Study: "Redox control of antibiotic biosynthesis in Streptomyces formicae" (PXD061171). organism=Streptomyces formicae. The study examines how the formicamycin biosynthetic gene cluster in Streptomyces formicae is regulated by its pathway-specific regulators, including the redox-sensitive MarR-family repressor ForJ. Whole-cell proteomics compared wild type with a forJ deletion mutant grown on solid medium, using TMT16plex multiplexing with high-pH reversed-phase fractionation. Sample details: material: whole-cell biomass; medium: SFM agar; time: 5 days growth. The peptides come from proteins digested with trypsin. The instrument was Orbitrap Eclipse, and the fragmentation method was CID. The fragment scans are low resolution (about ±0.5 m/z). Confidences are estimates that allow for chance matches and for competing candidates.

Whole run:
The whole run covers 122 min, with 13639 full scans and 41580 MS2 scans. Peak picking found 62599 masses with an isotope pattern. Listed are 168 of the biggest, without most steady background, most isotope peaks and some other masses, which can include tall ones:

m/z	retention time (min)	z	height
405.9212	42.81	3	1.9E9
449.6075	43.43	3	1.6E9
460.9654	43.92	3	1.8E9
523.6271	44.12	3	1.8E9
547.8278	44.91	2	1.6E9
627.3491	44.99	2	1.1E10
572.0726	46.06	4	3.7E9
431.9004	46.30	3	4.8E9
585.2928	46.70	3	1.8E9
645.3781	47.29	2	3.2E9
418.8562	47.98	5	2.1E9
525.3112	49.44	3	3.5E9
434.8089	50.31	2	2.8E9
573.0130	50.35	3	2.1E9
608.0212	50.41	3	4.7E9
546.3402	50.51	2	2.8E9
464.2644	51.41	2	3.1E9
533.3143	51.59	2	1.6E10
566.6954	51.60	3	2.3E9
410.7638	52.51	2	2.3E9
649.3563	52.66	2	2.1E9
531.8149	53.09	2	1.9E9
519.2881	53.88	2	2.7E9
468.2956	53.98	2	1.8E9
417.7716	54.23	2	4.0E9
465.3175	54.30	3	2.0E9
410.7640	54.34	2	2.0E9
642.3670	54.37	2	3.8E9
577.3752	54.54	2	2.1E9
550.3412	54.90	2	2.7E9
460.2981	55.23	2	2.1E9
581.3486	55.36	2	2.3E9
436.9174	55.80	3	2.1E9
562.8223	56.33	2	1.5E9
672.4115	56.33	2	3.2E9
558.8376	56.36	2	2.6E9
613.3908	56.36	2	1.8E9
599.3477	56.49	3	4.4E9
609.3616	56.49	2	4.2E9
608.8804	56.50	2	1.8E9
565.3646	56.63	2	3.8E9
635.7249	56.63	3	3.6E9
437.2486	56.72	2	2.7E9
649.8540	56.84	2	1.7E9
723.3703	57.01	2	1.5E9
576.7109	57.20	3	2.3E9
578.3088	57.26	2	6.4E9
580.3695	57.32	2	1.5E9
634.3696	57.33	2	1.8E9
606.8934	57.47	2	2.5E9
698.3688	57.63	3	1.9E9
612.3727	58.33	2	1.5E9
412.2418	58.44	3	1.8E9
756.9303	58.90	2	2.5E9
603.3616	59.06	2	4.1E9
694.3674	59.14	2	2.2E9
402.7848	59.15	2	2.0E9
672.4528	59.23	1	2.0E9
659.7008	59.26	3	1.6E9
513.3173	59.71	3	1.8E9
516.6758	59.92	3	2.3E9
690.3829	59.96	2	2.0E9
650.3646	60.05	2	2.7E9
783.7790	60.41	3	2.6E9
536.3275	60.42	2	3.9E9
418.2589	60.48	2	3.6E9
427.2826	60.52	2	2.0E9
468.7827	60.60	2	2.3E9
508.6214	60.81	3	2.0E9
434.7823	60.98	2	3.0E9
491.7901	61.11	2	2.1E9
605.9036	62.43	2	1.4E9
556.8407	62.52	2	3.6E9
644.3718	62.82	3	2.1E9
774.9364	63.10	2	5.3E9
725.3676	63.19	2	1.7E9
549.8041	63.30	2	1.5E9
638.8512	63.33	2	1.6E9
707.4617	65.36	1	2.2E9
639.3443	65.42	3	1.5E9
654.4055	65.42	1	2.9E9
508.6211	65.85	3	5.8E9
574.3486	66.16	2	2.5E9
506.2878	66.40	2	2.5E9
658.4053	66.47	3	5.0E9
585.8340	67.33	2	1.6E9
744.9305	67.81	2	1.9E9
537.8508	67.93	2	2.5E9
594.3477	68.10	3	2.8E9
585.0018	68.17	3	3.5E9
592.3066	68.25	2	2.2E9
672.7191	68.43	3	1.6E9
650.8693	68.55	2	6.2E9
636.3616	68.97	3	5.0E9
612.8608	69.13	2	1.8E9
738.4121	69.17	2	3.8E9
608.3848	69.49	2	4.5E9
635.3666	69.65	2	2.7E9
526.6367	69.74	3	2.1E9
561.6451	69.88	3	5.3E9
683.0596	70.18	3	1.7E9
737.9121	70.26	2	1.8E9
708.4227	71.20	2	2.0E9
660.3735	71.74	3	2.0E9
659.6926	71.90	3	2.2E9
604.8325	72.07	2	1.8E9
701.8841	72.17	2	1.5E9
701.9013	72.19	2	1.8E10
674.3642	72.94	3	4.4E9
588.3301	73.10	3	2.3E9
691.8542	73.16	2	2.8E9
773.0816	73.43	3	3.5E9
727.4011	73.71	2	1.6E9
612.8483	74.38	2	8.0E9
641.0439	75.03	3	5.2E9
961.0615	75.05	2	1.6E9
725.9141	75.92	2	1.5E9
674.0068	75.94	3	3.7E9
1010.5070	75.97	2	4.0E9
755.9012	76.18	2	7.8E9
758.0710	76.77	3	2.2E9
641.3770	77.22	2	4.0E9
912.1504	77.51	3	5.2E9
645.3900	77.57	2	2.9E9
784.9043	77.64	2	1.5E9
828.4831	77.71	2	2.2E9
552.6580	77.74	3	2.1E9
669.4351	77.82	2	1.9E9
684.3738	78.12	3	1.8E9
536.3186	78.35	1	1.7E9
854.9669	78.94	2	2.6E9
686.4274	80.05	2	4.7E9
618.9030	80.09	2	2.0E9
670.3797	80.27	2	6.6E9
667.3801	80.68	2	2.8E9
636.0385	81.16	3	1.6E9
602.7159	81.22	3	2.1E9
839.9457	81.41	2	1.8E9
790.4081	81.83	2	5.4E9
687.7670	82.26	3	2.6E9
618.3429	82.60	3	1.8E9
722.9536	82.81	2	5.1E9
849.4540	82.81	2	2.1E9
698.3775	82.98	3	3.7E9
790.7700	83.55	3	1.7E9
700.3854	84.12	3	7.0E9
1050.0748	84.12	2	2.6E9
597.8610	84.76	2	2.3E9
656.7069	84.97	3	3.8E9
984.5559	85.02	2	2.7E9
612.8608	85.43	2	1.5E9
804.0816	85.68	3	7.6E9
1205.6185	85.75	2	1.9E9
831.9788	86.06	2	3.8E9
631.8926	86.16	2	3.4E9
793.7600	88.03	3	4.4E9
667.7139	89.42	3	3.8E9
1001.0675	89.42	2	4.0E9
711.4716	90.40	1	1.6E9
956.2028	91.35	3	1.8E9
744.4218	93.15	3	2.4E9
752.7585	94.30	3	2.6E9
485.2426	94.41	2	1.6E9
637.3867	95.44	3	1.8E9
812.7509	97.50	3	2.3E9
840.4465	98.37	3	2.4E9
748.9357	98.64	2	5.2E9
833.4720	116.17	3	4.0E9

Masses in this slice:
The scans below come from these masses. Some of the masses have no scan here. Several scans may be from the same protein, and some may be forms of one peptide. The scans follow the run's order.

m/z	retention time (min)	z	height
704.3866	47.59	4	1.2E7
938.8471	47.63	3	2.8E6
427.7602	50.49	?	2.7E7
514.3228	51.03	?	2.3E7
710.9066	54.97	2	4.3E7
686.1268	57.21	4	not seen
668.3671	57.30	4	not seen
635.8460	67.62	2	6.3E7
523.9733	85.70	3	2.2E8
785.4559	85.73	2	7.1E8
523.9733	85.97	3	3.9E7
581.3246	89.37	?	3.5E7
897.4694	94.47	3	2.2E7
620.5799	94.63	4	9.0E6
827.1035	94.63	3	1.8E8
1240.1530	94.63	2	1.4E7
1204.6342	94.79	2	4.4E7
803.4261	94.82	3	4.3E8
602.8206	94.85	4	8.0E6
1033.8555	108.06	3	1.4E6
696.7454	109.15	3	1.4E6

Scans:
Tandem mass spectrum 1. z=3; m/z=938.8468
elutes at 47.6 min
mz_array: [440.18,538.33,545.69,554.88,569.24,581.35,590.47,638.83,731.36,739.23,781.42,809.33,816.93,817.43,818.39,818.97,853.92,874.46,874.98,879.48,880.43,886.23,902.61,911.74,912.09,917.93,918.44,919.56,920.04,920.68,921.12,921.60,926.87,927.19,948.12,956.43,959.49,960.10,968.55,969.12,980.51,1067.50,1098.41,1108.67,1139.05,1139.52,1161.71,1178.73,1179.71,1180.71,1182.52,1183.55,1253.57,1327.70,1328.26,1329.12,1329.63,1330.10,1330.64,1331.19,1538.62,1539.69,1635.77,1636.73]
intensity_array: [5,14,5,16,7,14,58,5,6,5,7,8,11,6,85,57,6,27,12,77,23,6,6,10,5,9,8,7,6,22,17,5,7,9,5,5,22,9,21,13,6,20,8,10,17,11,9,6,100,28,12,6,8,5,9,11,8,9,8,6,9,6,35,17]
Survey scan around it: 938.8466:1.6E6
Proposed peptide: (tmtpro)-K(tmtpro)AAGATAPPSTADSTPEDSK(tmtpro) (prob. 0.99)
Source protein: 1-acyl-sn-glycerol-3-phosphate acyltransferase (KY5_5736, A0A291QGZ5)
Annotation: 538.33 y2; 554.88 b6^2; 590.47 b7^2; 638.83 b8^2; 731.36 b10^2; 781.42 b11^2; 809.33 y13-H2O^2; 816.93 b12^2; 818.39 y13^2; 853.92 y14^2; 874.46 b13^2; 879.48 y5; 880.43 y5 M+1; 917.93 b14^2; 959.49 b15-H2O^2 or y17-H2O^2; 968.55 y17^2 or b15^2; 980.51 y6; 1067.50 y7; 1108.67 b6; 1139.05 b18^2; 1161.71 b7-H2O; 1179.71 b7; 1180.71 b7 M+1; 1182.52 y8; 1183.55 y8 M+1; 1253.57 y9; 1538.62 y12; 1539.69 y12 M+1; 1635.77 y13; 1636.73 y13 M+1

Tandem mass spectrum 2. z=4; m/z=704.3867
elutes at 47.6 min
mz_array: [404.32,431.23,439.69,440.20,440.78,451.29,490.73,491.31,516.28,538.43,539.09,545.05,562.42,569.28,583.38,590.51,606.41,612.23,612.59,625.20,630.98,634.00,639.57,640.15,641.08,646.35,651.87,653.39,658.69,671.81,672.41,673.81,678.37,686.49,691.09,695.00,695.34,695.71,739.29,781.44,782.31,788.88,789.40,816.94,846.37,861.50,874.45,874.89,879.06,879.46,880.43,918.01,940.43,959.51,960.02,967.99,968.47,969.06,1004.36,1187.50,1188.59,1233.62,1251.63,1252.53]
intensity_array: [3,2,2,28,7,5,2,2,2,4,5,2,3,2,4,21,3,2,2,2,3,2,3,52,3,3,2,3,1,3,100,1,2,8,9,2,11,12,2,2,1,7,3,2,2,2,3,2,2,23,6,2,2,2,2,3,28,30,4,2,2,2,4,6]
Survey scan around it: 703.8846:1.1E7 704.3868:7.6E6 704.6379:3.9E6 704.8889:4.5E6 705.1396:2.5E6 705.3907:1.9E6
The same neutral mass as scan 1, at another charge and at about the same time. The peaks in common include scan 1's b7^2, b11^2, b13^2, b14^2, y2 and y5.
Proposed peptide: (tmtpro)-K(tmtpro)AAGATAPPSTADSTPEDSK(tmtpro) (prob. 0.99)
Source protein: 1-acyl-sn-glycerol-3-phosphate acyltransferase (KY5_5736, A0A291QGZ5)
Annotation: 440.20 y5^2 or b3^2; 451.29 y1; 490.73 y6^2; 538.43 y2; 590.51 b7^2; 653.39 y3; 781.44 b11^2; 874.45 b13^2; 879.46 y5; 880.43 y5 M+1; 918.01 b14^2; 968.47 y17^2 or b15^2

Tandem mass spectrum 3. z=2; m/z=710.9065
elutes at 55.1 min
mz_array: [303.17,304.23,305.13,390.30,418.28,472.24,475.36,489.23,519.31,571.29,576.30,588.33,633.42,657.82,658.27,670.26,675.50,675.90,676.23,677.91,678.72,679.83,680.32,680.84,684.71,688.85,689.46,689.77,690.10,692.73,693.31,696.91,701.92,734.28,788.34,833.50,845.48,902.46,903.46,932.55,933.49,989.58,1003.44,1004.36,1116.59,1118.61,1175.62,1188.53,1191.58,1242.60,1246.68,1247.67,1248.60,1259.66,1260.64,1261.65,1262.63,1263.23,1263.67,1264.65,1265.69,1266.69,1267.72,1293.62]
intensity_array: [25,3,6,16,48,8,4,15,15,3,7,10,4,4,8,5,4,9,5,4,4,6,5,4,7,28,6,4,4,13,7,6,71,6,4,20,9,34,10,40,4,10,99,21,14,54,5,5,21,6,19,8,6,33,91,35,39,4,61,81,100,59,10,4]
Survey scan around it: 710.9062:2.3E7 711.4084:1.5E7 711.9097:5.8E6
Proposed peptide: (tmtpro)-LTGGTVVGEGAR (prob. 0.99)
Source protein: N-acetylglucosamine-1-phosphate uridyltransferase / Glucosamine-1-phosphate N-acetyltransferase (KY5_3204c, A0A291Q9B9)
Annotation: 303.17 y3; 390.30 a1; 418.28 b1; 472.24 y5-NH3; 489.23 y5; 519.31 b2; 571.29 y6-NH3; 576.30 b3; 588.33 y6; 633.42 b4; 670.26 y7-NH3; 701.92 precursor-H2O^2; 734.28 b5; 788.34 y8; 833.50 b6; 845.48 y9; 902.46 y10; 903.46 y10 M+1; 932.55 b7; 933.49 b7 M+1; 989.58 b8; 1003.44 y11; 1004.36 y11 M+1; 1118.61 b9; 1175.62 b10; 1246.68 b11; 1247.67 b11 M+1

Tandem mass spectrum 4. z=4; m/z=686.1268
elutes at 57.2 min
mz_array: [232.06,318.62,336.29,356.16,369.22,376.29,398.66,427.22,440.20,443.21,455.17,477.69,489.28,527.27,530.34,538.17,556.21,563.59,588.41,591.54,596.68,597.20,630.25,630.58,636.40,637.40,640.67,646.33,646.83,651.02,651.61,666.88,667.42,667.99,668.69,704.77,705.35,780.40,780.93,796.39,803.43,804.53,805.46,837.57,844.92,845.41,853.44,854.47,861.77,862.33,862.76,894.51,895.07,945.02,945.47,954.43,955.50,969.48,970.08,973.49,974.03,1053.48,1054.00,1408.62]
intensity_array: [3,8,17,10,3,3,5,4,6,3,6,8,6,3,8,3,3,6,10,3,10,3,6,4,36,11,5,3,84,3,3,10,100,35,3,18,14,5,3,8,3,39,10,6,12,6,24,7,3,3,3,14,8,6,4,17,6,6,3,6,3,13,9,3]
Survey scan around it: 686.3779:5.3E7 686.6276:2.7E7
Proposed peptide: (tmtpro)-AIVTDPK(tmtpro)PEEVTGC(cam)PVAHGR (prob. 0.99)
Source protein: Catalase-peroxidase (katG, A0A291Q0V3)
Annotation: 232.06 y2; 369.22 y3; 376.29 b1; 427.22 y8^2; 440.20 y4; 477.69 y9^2; 489.28 b2; 527.27 y10^2; 588.41 b3; 636.40 y6; 637.40 y6 M+1; 646.83 y15^3; 667.42 b7^2; 704.77 y13^2; 796.39 y7; 804.53 b5; 805.46 b5 M+1; 844.92 b10^2; 853.44 y8; 854.47 y8 M+1; 894.51 b11^2; 945.02 b12^2; 954.43 y9; 955.50 y9 M+1; 969.48 y15^2; 973.49 b13^2; 1054.00 b14^2; 1408.62 y13

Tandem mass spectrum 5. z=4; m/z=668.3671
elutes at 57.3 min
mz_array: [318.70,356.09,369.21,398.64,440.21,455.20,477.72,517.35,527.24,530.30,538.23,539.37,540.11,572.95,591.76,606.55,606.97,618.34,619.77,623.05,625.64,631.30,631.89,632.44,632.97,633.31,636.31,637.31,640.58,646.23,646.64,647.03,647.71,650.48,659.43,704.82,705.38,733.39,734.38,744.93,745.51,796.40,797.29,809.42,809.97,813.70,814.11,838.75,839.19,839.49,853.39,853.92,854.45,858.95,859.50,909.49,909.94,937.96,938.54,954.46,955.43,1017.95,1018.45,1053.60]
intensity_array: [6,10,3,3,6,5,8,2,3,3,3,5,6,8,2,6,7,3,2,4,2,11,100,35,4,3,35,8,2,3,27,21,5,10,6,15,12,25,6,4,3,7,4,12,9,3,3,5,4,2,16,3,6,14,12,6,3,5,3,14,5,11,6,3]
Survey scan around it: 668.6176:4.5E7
Against scan 4, the neutral mass is about 71.04 Da lighter. Shared peaks include scan 4's y6, y7, y8, y9, y9^2, y10^2, y13^2 and y15^3. Shifted by that mass, divided by the ion's charge: scan 4's b3 to 517.35 (b2 here), b5 to 733.39 (b4 here), b7^2 to 631.89 (b6^2 here), b10^2 to 809.42 (b9^2 here), b11^2 to 858.95 (b10^2 here).
Proposed peptide: (tmtpro)-IVTDPK(tmtpro)PEEVTGC(cam)PVAHGR (prob. 0.99)
Source protein: Catalase-peroxidase (katG, A0A291Q0V3)
Annotation: 369.21 y3; 440.21 y4; 477.72 y9^2; 517.35 b2; 527.24 y10^2; 539.37 y5; 591.76 y11^2; 631.89 b6^2; 636.31 y6; 637.31 y6 M+1; 646.64 y15^3; 704.82 y13^2; 733.39 b4; 734.38 b4 M+1; 796.40 y7; 797.29 y7 M+1; 809.42 b9^2; 853.39 y8; 858.95 b10^2; 909.49 b11^2; 954.46 y9; 955.43 y9 M+1; 1017.95 b13^2 or y16-H2O^2; 1053.60 y10

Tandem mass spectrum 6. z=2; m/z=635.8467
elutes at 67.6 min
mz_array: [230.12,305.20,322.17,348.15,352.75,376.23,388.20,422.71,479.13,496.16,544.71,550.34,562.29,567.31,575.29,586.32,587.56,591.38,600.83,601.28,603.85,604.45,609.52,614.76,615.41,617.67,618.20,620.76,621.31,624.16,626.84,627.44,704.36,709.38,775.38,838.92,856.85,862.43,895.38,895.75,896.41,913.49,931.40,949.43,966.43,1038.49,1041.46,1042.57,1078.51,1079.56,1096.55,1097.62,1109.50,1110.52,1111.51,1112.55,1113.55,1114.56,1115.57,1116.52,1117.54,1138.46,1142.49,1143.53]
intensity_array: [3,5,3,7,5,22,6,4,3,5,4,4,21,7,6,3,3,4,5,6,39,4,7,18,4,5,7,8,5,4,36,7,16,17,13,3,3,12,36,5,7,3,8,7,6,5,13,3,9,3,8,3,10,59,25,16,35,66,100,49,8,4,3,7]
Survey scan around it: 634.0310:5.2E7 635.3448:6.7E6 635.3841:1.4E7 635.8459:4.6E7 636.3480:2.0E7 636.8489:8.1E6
Proposed peptide: (tmtpro)-AWAAASSFR (prob. 0.99)
Source protein: Catalase-peroxidase (katG, A0A291Q0V3)
Annotation: 305.20 y2-NH3; 322.17 y2; 348.15 a1; 376.23 b1; 479.13 y4-NH3; 496.16 y4; 562.29 b2; 567.31 y5; 615.41 b3-H2O; 621.31 y6-NH3; 626.84 precursor-H2O^2; 704.36 b4; 709.38 y7; 775.38 b5; 862.43 b6; 895.38 y8; 931.40 b7-H2O; 949.43 b7; 1078.51 b8-H2O; 1079.56 b8-H2O M+1; 1096.55 b8; 1097.62 b8 M+1

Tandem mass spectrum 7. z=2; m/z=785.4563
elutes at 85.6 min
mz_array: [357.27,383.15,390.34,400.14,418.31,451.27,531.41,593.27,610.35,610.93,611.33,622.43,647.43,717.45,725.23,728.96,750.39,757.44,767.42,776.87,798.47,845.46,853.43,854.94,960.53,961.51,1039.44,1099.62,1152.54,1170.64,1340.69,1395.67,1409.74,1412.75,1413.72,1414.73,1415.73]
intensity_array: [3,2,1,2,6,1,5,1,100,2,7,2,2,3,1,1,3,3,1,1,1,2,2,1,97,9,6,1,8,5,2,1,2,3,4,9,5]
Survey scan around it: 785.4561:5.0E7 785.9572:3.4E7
Proposed peptide: (tmtpro)-LLWQDPLPQR (prob. 0.99)
Source protein: Catalase-peroxidase (katG, A0A291Q0V3)
Annotation: 383.15 y3-NH3; 418.31 b1; 531.41 b2; 610.35 y5; 717.45 b3; 845.46 b4; 960.53 b5; 961.51 b5 M+1; 1170.64 b7

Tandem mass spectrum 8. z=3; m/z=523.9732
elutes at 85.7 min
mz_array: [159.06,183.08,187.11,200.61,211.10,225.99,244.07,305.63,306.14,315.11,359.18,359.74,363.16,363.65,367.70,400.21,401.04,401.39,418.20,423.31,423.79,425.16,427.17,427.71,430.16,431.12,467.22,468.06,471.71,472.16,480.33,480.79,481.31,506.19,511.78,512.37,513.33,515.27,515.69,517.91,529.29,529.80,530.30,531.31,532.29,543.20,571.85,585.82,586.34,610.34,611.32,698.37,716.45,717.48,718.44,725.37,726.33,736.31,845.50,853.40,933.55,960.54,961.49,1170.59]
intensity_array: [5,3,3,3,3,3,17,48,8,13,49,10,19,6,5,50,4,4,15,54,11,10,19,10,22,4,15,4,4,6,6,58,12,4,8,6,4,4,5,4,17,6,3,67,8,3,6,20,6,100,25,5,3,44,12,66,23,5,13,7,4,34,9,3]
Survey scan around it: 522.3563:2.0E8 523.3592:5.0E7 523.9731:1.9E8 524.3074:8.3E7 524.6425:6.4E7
Same neutral mass as scan 7, at another charge and at about the same time. The peaks in common include that scan's b2, b3, b4, b5, b7 and y5.
Proposed peptide: (tmtpro)-LLWQDPLPQR (prob. 0.99)
Source protein: Catalase-peroxidase (katG, A0A291Q0V3)
Annotation: 159.06 immonium W; 200.61 y3^2; 305.63 y5^2; 359.18 b3^2; 363.16 y6^2; 400.21 y3; 401.04 y3 M+1; 418.20 b1 or y7-H2O^2; 427.17 y7^2; 471.71 b5-H2O^2; 480.79 b5^2; 529.29 b6^2; 531.31 b2; 532.29 b2 M+1; 585.82 b7^2; 610.34 y5; 611.32 y5 M+1; 698.37 b9^2; 717.48 b3; 718.44 b3 M+1; 725.37 y6; 726.33 y6 M+1; 845.50 b4; 853.40 y7; 960.54 b5; 961.49 b5 M+1; 1170.59 b7

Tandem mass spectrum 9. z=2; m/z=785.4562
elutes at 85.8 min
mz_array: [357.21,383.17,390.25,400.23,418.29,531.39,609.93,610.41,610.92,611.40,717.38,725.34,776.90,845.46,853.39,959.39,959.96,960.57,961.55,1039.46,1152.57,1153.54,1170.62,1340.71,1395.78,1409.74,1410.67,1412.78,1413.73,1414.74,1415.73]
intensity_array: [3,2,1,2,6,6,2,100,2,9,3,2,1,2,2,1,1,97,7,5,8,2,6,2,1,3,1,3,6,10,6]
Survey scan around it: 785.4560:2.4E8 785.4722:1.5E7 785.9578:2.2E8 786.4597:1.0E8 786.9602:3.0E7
The same neutral mass as scan 8, in a different charge state and at about the same time. Recurring here: scan 8's b3, b4, b5, b7, y3, y5, y6 and y7.
Proposed peptide: (tmtpro)-LLWQDPLPQR (prob. 0.99)
Source protein: Catalase-peroxidase (katG, A0A291Q0V3)
Annotation: 383.17 y3-NH3; 390.25 a1; 400.23 y3; 418.29 b1; 531.39 b2; 610.41 y5; 717.38 b3; 725.34 y6; 845.46 b4; 853.39 y7; 960.57 b5; 961.55 b5 M+1; 1170.62 b7; 1395.78 b9

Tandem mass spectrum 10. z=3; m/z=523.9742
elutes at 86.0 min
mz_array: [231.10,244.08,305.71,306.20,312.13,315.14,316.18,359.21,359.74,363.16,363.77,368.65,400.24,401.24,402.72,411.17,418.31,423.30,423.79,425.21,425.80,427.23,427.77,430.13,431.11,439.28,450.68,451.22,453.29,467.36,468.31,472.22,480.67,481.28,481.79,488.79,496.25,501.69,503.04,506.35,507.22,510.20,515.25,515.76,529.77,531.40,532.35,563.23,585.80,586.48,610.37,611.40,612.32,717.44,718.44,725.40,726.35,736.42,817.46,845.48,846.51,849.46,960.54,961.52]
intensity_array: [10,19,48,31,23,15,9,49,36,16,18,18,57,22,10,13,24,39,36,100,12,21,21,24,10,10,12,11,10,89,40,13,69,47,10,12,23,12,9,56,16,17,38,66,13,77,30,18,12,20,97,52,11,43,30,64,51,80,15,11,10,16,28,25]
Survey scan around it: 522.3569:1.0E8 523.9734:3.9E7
The same neutral mass as scan 7, at another charge and at about the same time. Recurring here: that scan's b1, b2, b3, b4, b5 and y5.
Proposed peptide: (tmtpro)-LLWQDPLPQR (prob. 0.99)
Source protein: Catalase-peroxidase (katG, A0A291Q0V3)
Annotation: 305.71 y5^2; 363.16 y6^2; 400.24 y3; 418.31 b1; 427.23 y7^2; 480.67 b5^2; 496.25 y4-NH3; 529.77 b6^2; 531.40 b2; 532.35 b2 M+1; 585.80 b7^2; 610.37 y5; 717.44 b3; 725.40 y6; 845.48 b4; 960.54 b5

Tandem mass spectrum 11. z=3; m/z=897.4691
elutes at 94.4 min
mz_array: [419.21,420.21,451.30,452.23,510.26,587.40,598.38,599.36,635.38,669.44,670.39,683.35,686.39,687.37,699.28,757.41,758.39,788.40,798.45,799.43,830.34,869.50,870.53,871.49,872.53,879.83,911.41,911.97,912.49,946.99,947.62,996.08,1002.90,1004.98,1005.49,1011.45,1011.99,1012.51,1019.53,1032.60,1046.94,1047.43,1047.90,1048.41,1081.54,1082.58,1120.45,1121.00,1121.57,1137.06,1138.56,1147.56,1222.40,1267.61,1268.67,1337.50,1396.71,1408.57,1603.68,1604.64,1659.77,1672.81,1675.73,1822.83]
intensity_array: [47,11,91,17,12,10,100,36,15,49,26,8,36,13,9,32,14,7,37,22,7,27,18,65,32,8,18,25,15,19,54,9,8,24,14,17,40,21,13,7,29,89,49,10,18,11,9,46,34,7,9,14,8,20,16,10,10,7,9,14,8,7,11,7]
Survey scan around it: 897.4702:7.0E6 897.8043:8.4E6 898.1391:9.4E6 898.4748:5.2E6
Proposed peptide: (tmtpro)-NPAVANPLGEEFDYAEAFK(tmtpro) (prob. 0.99)
Source protein: Catalase-peroxidase (katG, A0A291Q0V3)
Annotation: 419.21 b1; 420.21 b1 M+1; 451.30 y1; 452.23 y1 M+1; 587.40 b3; 598.38 y2; 599.36 y2 M+1; 669.44 y3; 670.39 y3 M+1; 686.39 b4; 687.37 b4 M+1; 699.28 b11^2; 757.41 b5; 758.39 b5 M+1; 798.45 y4; 799.43 y4 M+1; 830.34 b13^2; 869.50 y5; 870.53 y5 M+1; 871.49 b6; 872.53 b6 M+1; 911.41 b14^2; 946.99 b15^2; 1011.99 b16^2; 1032.60 y6; 1047.43 b17^2; 1081.54 b8; 1082.58 b8 M+1; 1121.00 b18^2; 1137.06 y18^2; 1138.56 b9; 1147.56 y7; 1267.61 b10; 1268.67 b10 M+1; 1396.71 b11

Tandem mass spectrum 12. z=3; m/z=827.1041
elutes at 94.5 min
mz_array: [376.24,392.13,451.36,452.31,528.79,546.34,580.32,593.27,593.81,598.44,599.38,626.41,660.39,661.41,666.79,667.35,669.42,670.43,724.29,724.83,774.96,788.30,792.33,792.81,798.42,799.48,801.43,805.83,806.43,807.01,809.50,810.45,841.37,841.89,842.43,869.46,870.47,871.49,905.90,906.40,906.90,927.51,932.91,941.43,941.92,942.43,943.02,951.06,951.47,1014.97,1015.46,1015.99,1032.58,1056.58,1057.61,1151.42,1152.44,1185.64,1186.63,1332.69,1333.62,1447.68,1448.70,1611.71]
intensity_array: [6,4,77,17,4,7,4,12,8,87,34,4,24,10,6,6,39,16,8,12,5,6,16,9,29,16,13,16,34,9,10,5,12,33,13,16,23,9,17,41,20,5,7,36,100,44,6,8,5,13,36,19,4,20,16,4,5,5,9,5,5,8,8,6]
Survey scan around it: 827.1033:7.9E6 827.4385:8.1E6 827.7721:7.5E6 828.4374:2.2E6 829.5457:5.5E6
Against scan 11, this peptide measures about 211.10 Da lighter. Recurring here: scan 11's y1, y2, y3, y4, y5 and y6. Moved by the same mass: scan 11's b3 to 376.24 (b1 here), b5 to 546.34 (b3 here), b6 to 660.39 (b4 here), b8 to 870.47 (b6 here), b9 to 927.51 (b7 here).
Proposed peptide: (tmtpro)-AVANPLGEEFDYAEAFK(tmtpro) (prob. 0.99)
Source protein: Catalase-peroxidase (katG, A0A291Q0V3)
Annotation: 376.24 b1; 451.36 y1; 452.31 y1 M+1; 528.79 b8^2; 546.34 b3; 580.32 y2-H2O; 593.27 b9^2; 598.44 y2; 599.38 y2 M+1; 660.39 b4; 661.41 b4 M+1; 667.35 b10^2; 669.42 y3; 670.43 y3 M+1; 724.83 b11^2; 798.42 y4; 799.48 y4 M+1; 805.83 b12^2 or y11^2; 841.89 b13^2; 842.43 a6; 869.46 y5; 870.47 b6; 871.49 b6 M+1; 906.40 b14^2; 927.51 b7; 941.92 b15^2; 1015.46 b16^2; 1032.58 y6; 1056.58 b8; 1057.61 b8 M+1; 1185.64 b9; 1332.69 b10; 1447.68 b11; 1448.70 b11 M+1

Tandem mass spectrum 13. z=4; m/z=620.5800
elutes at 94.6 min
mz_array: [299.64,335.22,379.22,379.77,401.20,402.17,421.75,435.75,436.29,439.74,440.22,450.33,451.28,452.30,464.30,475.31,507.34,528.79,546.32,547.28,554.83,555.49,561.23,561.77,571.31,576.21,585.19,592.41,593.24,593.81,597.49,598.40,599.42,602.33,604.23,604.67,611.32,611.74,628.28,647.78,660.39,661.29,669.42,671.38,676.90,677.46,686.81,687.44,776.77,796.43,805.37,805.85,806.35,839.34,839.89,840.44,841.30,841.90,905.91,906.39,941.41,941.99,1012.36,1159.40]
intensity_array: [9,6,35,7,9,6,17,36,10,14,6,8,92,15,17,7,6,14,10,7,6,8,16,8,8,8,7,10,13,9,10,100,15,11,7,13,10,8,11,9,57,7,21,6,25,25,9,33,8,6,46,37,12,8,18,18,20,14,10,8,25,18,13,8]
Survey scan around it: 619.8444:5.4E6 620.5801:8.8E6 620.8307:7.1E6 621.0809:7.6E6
Same neutral mass as scan 12, in a different charge state and at about the same time. Shared peaks include that scan's b3, b4, b8^2, b9^2, b14^2, y1, y2 and y3.
Proposed peptide: (tmtpro)-AVANPLGEEFDYAEAFK(tmtpro) (prob. 0.99)
Source protein: Catalase-peroxidase (katG, A0A291Q0V3)
Annotation: 335.22 y3^2; 379.22 b5^2; 435.75 b6^2 or y5^2; 451.28 y1; 452.30 y1 M+1; 475.31 b2; 528.79 b8^2; 546.32 b3; 593.24 b9^2; 598.40 y2; 599.42 y2 M+1; 647.78 y8^2; 660.39 b4; 661.29 b4 M+1; 669.42 y3; 776.77 y10^2; 796.43 y11-H2O^2; 805.37 y11^2; 841.30 b13^2; 905.91 b14^2; 941.41 b15^2

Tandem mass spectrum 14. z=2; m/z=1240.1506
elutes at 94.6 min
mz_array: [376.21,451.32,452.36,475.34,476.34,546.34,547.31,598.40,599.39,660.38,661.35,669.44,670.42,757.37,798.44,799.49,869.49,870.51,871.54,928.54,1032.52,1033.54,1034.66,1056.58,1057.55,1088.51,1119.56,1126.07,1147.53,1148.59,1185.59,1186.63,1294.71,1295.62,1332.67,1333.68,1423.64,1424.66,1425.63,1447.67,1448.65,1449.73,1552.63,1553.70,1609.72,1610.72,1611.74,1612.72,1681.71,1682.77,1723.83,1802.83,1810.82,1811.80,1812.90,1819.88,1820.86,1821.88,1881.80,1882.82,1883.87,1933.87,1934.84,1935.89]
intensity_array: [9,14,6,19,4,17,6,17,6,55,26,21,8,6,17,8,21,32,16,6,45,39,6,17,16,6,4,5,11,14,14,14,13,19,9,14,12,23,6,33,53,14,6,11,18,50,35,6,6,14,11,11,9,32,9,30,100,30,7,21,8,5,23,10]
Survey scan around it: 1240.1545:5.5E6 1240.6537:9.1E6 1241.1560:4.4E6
The same neutral mass as scan 12, in a different charge state and at about the same time. Recurring here: that scan's b10, b11, y1, y2, y3, y4, y5 and y6.
Proposed peptide: (tmtpro)-AVANPLGEEFDYAEAFK(tmtpro) (prob. 0.99)
Source protein: Catalase-peroxidase (katG, A0A291Q0V3)
Annotation: 376.21 b1; 451.32 y1; 452.36 y1 M+1; 475.34 b2; 476.34 b2 M+1; 546.34 b3; 547.31 b3 M+1; 598.40 y2; 599.39 y2 M+1; 660.38 b4; 661.35 b4 M+1; 669.44 y3; 670.42 y3 M+1; 757.37 b5; 798.44 y4; 799.49 y4 M+1; 869.49 y5; 870.51 b6; 871.54 b6 M+1; 1032.52 y6; 1056.58 b8; 1147.53 y7; 1185.59 b9; 1294.71 y8; 1332.67 b10; 1423.64 y9; 1447.67 b11; 1552.63 y10; 1609.72 y11; 1610.72 b12; 1611.74 b12 M+1; 1681.71 b13; 1802.83 y13-NH3; 1810.82 b14; 1819.88 y13; 1881.80 b15; 1933.87 y14

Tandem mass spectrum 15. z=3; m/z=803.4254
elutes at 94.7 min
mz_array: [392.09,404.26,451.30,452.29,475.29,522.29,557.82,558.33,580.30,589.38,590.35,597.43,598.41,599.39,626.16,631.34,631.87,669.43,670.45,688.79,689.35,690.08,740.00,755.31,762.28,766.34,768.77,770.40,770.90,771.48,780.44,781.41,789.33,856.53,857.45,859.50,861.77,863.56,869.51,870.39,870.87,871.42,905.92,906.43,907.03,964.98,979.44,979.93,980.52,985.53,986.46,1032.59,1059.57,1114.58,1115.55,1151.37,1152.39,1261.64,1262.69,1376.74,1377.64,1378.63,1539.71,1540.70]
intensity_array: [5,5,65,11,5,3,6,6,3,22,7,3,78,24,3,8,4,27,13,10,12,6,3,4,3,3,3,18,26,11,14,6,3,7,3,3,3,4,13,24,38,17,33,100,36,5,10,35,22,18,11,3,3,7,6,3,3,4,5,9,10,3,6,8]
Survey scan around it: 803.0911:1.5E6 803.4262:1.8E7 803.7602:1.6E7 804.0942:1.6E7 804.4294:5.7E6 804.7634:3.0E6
Relative to scan 14, the neutral mass is about 71.03 Da lighter. The peaks in common include that scan's y1, y2, y3, y5 and y6. Shifted by that mass: that scan's b2 to 404.26 (b1 here), b3 to 475.29 (b2 here), b4 to 589.38 (b3 here), b8 to 985.53 (b7 here), b9 to 1114.58 (b8 here).
Proposed peptide: (tmtpro)-VANPLGEEFDYAEAFK(tmtpro) (prob. 0.99)
Source protein: Catalase-peroxidase (katG, A0A291Q0V3)
Annotation: 404.26 b1; 451.30 y1; 452.29 y1 M+1; 475.29 b2; 557.82 b8^2; 580.30 y2-H2O; 589.38 b3; 590.35 b3 M+1; 598.41 y2; 599.39 y2 M+1; 631.34 b9^2; 669.43 y3; 670.45 y3 M+1; 689.35 b10^2; 770.40 b11^2; 780.44 y4-H2O; 856.53 b6; 857.45 b6 M+1; 869.51 y5; 870.87 b13^2; 906.43 b14^2; 979.93 b15^2; 985.53 b7; 986.46 b7 M+1; 1032.59 y6; 1114.58 b8; 1115.55 b8 M+1; 1261.64 b9; 1376.74 b10; 1539.71 b11

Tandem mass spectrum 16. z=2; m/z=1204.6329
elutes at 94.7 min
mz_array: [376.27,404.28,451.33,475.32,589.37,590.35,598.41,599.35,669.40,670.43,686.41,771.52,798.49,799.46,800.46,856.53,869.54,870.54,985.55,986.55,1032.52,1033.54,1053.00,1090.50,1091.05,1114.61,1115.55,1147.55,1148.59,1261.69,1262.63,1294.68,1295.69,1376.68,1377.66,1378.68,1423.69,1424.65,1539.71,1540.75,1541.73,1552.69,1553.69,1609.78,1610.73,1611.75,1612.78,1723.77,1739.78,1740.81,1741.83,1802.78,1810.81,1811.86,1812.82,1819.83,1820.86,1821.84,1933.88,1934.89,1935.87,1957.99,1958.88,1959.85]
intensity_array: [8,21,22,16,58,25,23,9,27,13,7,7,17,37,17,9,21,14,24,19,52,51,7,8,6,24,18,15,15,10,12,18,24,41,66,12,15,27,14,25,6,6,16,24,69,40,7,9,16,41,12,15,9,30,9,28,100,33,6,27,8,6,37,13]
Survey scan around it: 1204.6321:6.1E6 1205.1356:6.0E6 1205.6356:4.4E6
Same neutral mass as scan 15, at another charge and at about the same time. The peaks in common include scan 15's b8, b9, b10, b11, y1, y2, y5 and y6.
Proposed peptide: (tmtpro)-VANPLGEEFDYAEAFK(tmtpro) (prob. 0.99)
Source protein: Catalase-peroxidase (katG, A0A291Q0V3)
Annotation: 376.27 a1; 404.28 b1; 451.33 y1; 475.32 b2; 589.37 b3; 590.35 b3 M+1; 598.41 y2; 599.35 y2 M+1; 669.40 y3 or b4-NH3; 686.41 b4; 771.52 a5; 798.49 y4; 799.46 b5; 800.46 b5 M+1; 856.53 b6; 869.54 y5; 870.54 y5 M+1; 985.55 b7; 986.55 b7 M+1; 1032.52 y6; 1114.61 b8; 1115.55 b8 M+1; 1147.55 y7; 1261.69 b9; 1294.68 y8; 1376.68 b10; 1423.69 y9; 1539.71 b11; 1552.69 y10; 1609.78 y11; 1610.73 b12; 1611.75 b12 M+1; 1739.78 b13; 1802.78 y13-NH3; 1810.81 b14; 1819.83 y13; 1933.88 y14; 1957.99 b15

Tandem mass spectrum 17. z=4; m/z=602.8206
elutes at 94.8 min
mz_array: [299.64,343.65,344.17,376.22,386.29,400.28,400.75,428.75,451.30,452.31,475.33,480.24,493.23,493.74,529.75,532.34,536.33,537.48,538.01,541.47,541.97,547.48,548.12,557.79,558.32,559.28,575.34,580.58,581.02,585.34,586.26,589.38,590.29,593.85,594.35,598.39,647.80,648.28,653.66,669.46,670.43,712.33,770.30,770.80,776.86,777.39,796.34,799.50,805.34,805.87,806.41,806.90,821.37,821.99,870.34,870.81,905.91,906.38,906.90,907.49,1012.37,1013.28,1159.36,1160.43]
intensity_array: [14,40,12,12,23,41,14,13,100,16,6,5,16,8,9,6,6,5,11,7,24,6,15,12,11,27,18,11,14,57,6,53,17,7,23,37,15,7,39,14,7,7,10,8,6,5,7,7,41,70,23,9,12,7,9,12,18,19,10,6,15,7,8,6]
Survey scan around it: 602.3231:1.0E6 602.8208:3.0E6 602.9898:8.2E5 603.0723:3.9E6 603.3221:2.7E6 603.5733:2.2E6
Same neutral mass as scan 15, at another charge and at about the same time. Recurring here: that scan's b3, b8^2, b11^2, b13^2, b14^2, y1, y2 and y3.
Proposed peptide: (tmtpro)-VANPLGEEFDYAEAFK(tmtpro) (prob. 0.99)
Source protein: Catalase-peroxidase (katG, A0A291Q0V3)
Annotation: 376.22 a1; 451.30 y1; 452.31 y1 M+1; 475.33 b2; 557.79 b8^2; 589.38 b3; 590.29 b3 M+1; 598.39 y2; 647.80 y8^2; 669.46 y3; 670.43 y3 M+1; 712.33 y9^2; 770.30 b11^2; 776.86 y10^2; 796.34 y11-H2O^2; 799.50 b5; 805.34 y11^2; 870.81 b13^2; 906.38 b14^2

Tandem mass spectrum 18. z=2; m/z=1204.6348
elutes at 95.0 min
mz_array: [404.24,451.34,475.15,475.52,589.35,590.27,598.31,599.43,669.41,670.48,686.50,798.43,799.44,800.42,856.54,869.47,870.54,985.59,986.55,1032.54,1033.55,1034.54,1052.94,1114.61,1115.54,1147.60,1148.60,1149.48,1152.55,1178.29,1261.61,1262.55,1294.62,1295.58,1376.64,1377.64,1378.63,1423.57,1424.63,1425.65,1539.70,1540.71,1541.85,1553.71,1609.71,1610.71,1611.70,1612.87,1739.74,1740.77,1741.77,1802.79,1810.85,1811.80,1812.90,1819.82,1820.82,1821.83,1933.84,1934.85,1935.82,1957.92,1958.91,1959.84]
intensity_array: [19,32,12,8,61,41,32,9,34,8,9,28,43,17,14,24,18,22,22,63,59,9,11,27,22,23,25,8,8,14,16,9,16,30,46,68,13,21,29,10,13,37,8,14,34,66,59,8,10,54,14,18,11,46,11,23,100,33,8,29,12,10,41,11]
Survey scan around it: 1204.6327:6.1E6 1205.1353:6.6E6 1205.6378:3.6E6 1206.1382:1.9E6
Same neutral mass as scan 15, in a different charge state and at about the same time. Recurring here: scan 15's b9, b10, b11, y1, y2, y3, y5 and y6.
Proposed peptide: (tmtpro)-VANPLGEEFDYAEAFK(tmtpro) (prob. 0.99)
Source protein: Catalase-peroxidase (katG, A0A291Q0V3)
Annotation: 404.24 b1; 451.34 y1; 475.15 b2; 589.35 b3; 598.31 y2; 599.43 y2 M+1; 669.41 y3; 670.48 y3 M+1; 686.50 b4; 798.43 y4; 799.44 b5; 800.42 b5 M+1; 856.54 b6; 869.47 y5; 985.59 b7; 1032.54 y6; 1114.61 b8; 1115.54 b8 M+1; 1147.60 y7; 1261.61 b9; 1262.55 b9 M+1; 1294.62 y8; 1376.64 b10; 1423.57 y9; 1539.70 b11; 1609.71 y11; 1610.71 b12; 1611.70 b12 M+1; 1739.74 b13; 1802.79 y13-NH3; 1810.85 b14; 1819.82 y13; 1933.84 y14; 1957.92 b15

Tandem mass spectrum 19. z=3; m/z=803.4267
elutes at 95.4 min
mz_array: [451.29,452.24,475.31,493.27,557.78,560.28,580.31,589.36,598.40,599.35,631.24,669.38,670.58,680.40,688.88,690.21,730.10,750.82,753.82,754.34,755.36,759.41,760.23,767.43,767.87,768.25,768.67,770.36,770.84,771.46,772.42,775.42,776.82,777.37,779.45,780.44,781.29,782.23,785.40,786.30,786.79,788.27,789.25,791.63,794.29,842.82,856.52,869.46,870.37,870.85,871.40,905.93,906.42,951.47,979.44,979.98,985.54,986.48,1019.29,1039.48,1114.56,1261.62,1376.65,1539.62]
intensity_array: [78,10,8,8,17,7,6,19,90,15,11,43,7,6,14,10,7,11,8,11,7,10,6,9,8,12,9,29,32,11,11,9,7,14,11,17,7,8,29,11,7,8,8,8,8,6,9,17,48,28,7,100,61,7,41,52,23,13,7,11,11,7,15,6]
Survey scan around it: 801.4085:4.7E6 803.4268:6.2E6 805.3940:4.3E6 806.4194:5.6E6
Same neutral mass as scan 18, in a different charge state and at about the same time. Recurring here: that scan's b8, b9, b10, b11, y1, y2, y3 and y5.
Proposed peptide: (tmtpro)-VANPLGEEFDYAEAFK(tmtpro) (prob. 0.99)
Source protein: Catalase-peroxidase (katG, A0A291Q0V3)
Annotation: 451.29 y1; 452.24 y1 M+1; 475.31 b2; 493.27 b7^2; 557.78 b8^2; 580.31 y2-H2O; 589.36 b3; 598.40 y2; 599.35 y2 M+1; 631.24 b9^2; 669.38 y3; 670.58 y3 M+1; 688.88 b10^2; 767.87 y10-H2O^2; 770.84 b11^2; 777.37 y10^2; 780.44 y4-H2O; 781.29 y4-H2O M+1; 856.52 b6; 869.46 y5; 870.37 b13^2; 905.93 b14^2; 979.44 b15^2; 985.54 b7; 986.48 b7 M+1; 1114.56 b8; 1261.62 b9; 1376.65 b10; 1539.62 b11

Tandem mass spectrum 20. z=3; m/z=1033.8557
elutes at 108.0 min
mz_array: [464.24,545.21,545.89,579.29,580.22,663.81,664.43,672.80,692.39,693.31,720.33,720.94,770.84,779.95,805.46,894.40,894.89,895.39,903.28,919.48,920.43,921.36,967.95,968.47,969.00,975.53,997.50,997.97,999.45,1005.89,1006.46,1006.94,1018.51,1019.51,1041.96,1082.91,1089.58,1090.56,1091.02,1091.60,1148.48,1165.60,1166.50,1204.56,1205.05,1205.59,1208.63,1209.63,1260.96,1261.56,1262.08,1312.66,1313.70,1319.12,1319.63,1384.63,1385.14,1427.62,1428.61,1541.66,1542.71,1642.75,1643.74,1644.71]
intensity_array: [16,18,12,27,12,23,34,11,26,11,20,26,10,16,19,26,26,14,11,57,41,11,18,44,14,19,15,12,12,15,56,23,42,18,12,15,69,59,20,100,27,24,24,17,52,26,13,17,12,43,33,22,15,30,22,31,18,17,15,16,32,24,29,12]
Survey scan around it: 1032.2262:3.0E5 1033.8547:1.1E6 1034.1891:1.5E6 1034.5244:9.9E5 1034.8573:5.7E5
Proposed peptide: (tmtpro)-HGVFTENPGTLTNDFFVNLLDMGTR (prob. 0.99)
Source protein: Catalase-peroxidase (katG, A0A291Q0V3)
Annotation: 464.24 y4; 545.21 b7^2; 579.29 y5; 580.22 y5 M+1; 672.80 b10^2; 692.39 y6; 693.31 y6 M+1; 779.95 b12^2; 805.46 y7; 894.89 b14^2; 919.48 y8; 920.43 y8 M+1; 968.47 b15^2; 975.53 b6; 1006.46 y18^2; 1018.51 y9; 1019.51 y9 M+1; 1041.96 b16^2; 1089.58 b7; 1090.56 b7 M+1; 1091.02 b17^2; 1165.60 y10; 1205.05 b19^2; 1261.56 b20^2; 1312.66 y11; 1313.70 y11 M+1; 1319.12 b21^2; 1384.63 b22^2; 1427.62 y12; 1428.61 y12 M+1; 1541.66 y13; 1642.75 y14; 1643.74 y14 M+1

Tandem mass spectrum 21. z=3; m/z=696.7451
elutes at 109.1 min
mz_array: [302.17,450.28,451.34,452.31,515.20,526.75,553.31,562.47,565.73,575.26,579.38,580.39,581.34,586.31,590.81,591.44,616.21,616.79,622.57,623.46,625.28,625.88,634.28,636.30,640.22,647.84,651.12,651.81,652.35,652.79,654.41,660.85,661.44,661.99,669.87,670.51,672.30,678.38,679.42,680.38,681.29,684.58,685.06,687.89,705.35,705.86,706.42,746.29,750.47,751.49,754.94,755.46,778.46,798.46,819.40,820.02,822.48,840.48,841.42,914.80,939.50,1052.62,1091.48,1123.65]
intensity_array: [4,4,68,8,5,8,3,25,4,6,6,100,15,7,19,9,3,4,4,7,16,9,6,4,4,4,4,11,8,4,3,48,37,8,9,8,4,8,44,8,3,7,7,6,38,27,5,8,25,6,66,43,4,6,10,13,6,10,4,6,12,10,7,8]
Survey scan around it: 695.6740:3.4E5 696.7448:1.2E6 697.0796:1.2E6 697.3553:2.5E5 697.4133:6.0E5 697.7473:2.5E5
Proposed peptide: QVSLADLIVLAGSAAVEK(tmtpro) (prob. 0.99)
Source protein: Catalase-peroxidase (katG, A0A291Q0V3)
Annotation: 451.34 y1; 452.31 y1 M+1; 526.75 b10^2; 553.31 b11-H2O^2; 562.47 b11^2; 575.26 y9^2; 580.39 y2; 581.34 y2 M+1; 586.31 a6; 590.81 b12^2; 625.28 y10^2 or b13-H2O^2; 660.85 b14-H2O^2; 669.87 b14^2; 679.42 y3; 680.38 y3 M+1; 705.35 b15^2; 750.47 y4; 751.49 y4 M+1; 754.94 b16^2; 819.40 b17^2; 840.48 b8; 841.42 b8 M+1; 939.50 b9; 1052.62 b10; 1123.65 b11

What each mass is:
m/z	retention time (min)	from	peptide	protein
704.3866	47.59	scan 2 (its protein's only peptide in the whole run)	(tmtpro)-K(tmtpro)AAGATAPPSTADSTPEDSK(tmtpro)	1-acyl-sn-glycerol-3-phosphate acyltransferase (A0A291QGZ5) (rests on one peptide)
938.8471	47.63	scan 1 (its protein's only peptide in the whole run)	(tmtpro)-K(tmtpro)AAGATAPPSTADSTPEDSK(tmtpro)	1-acyl-sn-glycerol-3-phosphate acyltransferase (A0A291QGZ5) (rests on one peptide)
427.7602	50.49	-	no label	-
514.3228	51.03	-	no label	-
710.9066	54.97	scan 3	(tmtpro)-LTGGTVVGEGAR	N-acetylglucosamine-1-phosphate uridyltransferase / Glucosamine-1-phosphate N-acetyltransferase (A0A291Q9B9)
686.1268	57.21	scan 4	(tmtpro)-AIVTDPK(tmtpro)PEEVTGC(cam)PVAHGR	katG
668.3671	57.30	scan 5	(tmtpro)-IVTDPK(tmtpro)PEEVTGC(cam)PVAHGR	katG
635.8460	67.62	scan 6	(tmtpro)-AWAAASSFR	katG
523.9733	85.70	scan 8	(tmtpro)-LLWQDPLPQR	katG
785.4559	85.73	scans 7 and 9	(tmtpro)-LLWQDPLPQR	katG
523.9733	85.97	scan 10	(tmtpro)-LLWQDPLPQR	katG
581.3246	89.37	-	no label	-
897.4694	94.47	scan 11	(tmtpro)-NPAVANPLGEEFDYAEAFK(tmtpro)	katG
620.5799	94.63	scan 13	(tmtpro)-AVANPLGEEFDYAEAFK(tmtpro)	katG
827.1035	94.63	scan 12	(tmtpro)-AVANPLGEEFDYAEAFK(tmtpro)	katG
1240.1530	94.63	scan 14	(tmtpro)-AVANPLGEEFDYAEAFK(tmtpro)	katG
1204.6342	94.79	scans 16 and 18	(tmtpro)-VANPLGEEFDYAEAFK(tmtpro)	katG
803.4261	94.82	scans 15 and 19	(tmtpro)-VANPLGEEFDYAEAFK(tmtpro)	katG
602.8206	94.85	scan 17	(tmtpro)-VANPLGEEFDYAEAFK(tmtpro)	katG
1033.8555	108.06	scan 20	(tmtpro)-HGVFTENPGTLTNDFFVNLLDMGTR	katG
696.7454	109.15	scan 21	QVSLADLIVLAGSAAVEK(tmtpro)	katG

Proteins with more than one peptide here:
- Scans 4, 5, 6, 7, 8, 9, 10, 11, 12, 13, 14, 15, 16, 17, 18, 19, 20 and 21: 9 peptides of Catalase-peroxidase (katG, A0A291Q0V3). These scans cover residues 7-26, 52-70, 437-446, 477-485, 535-552 and 641-665 of its 739 residues.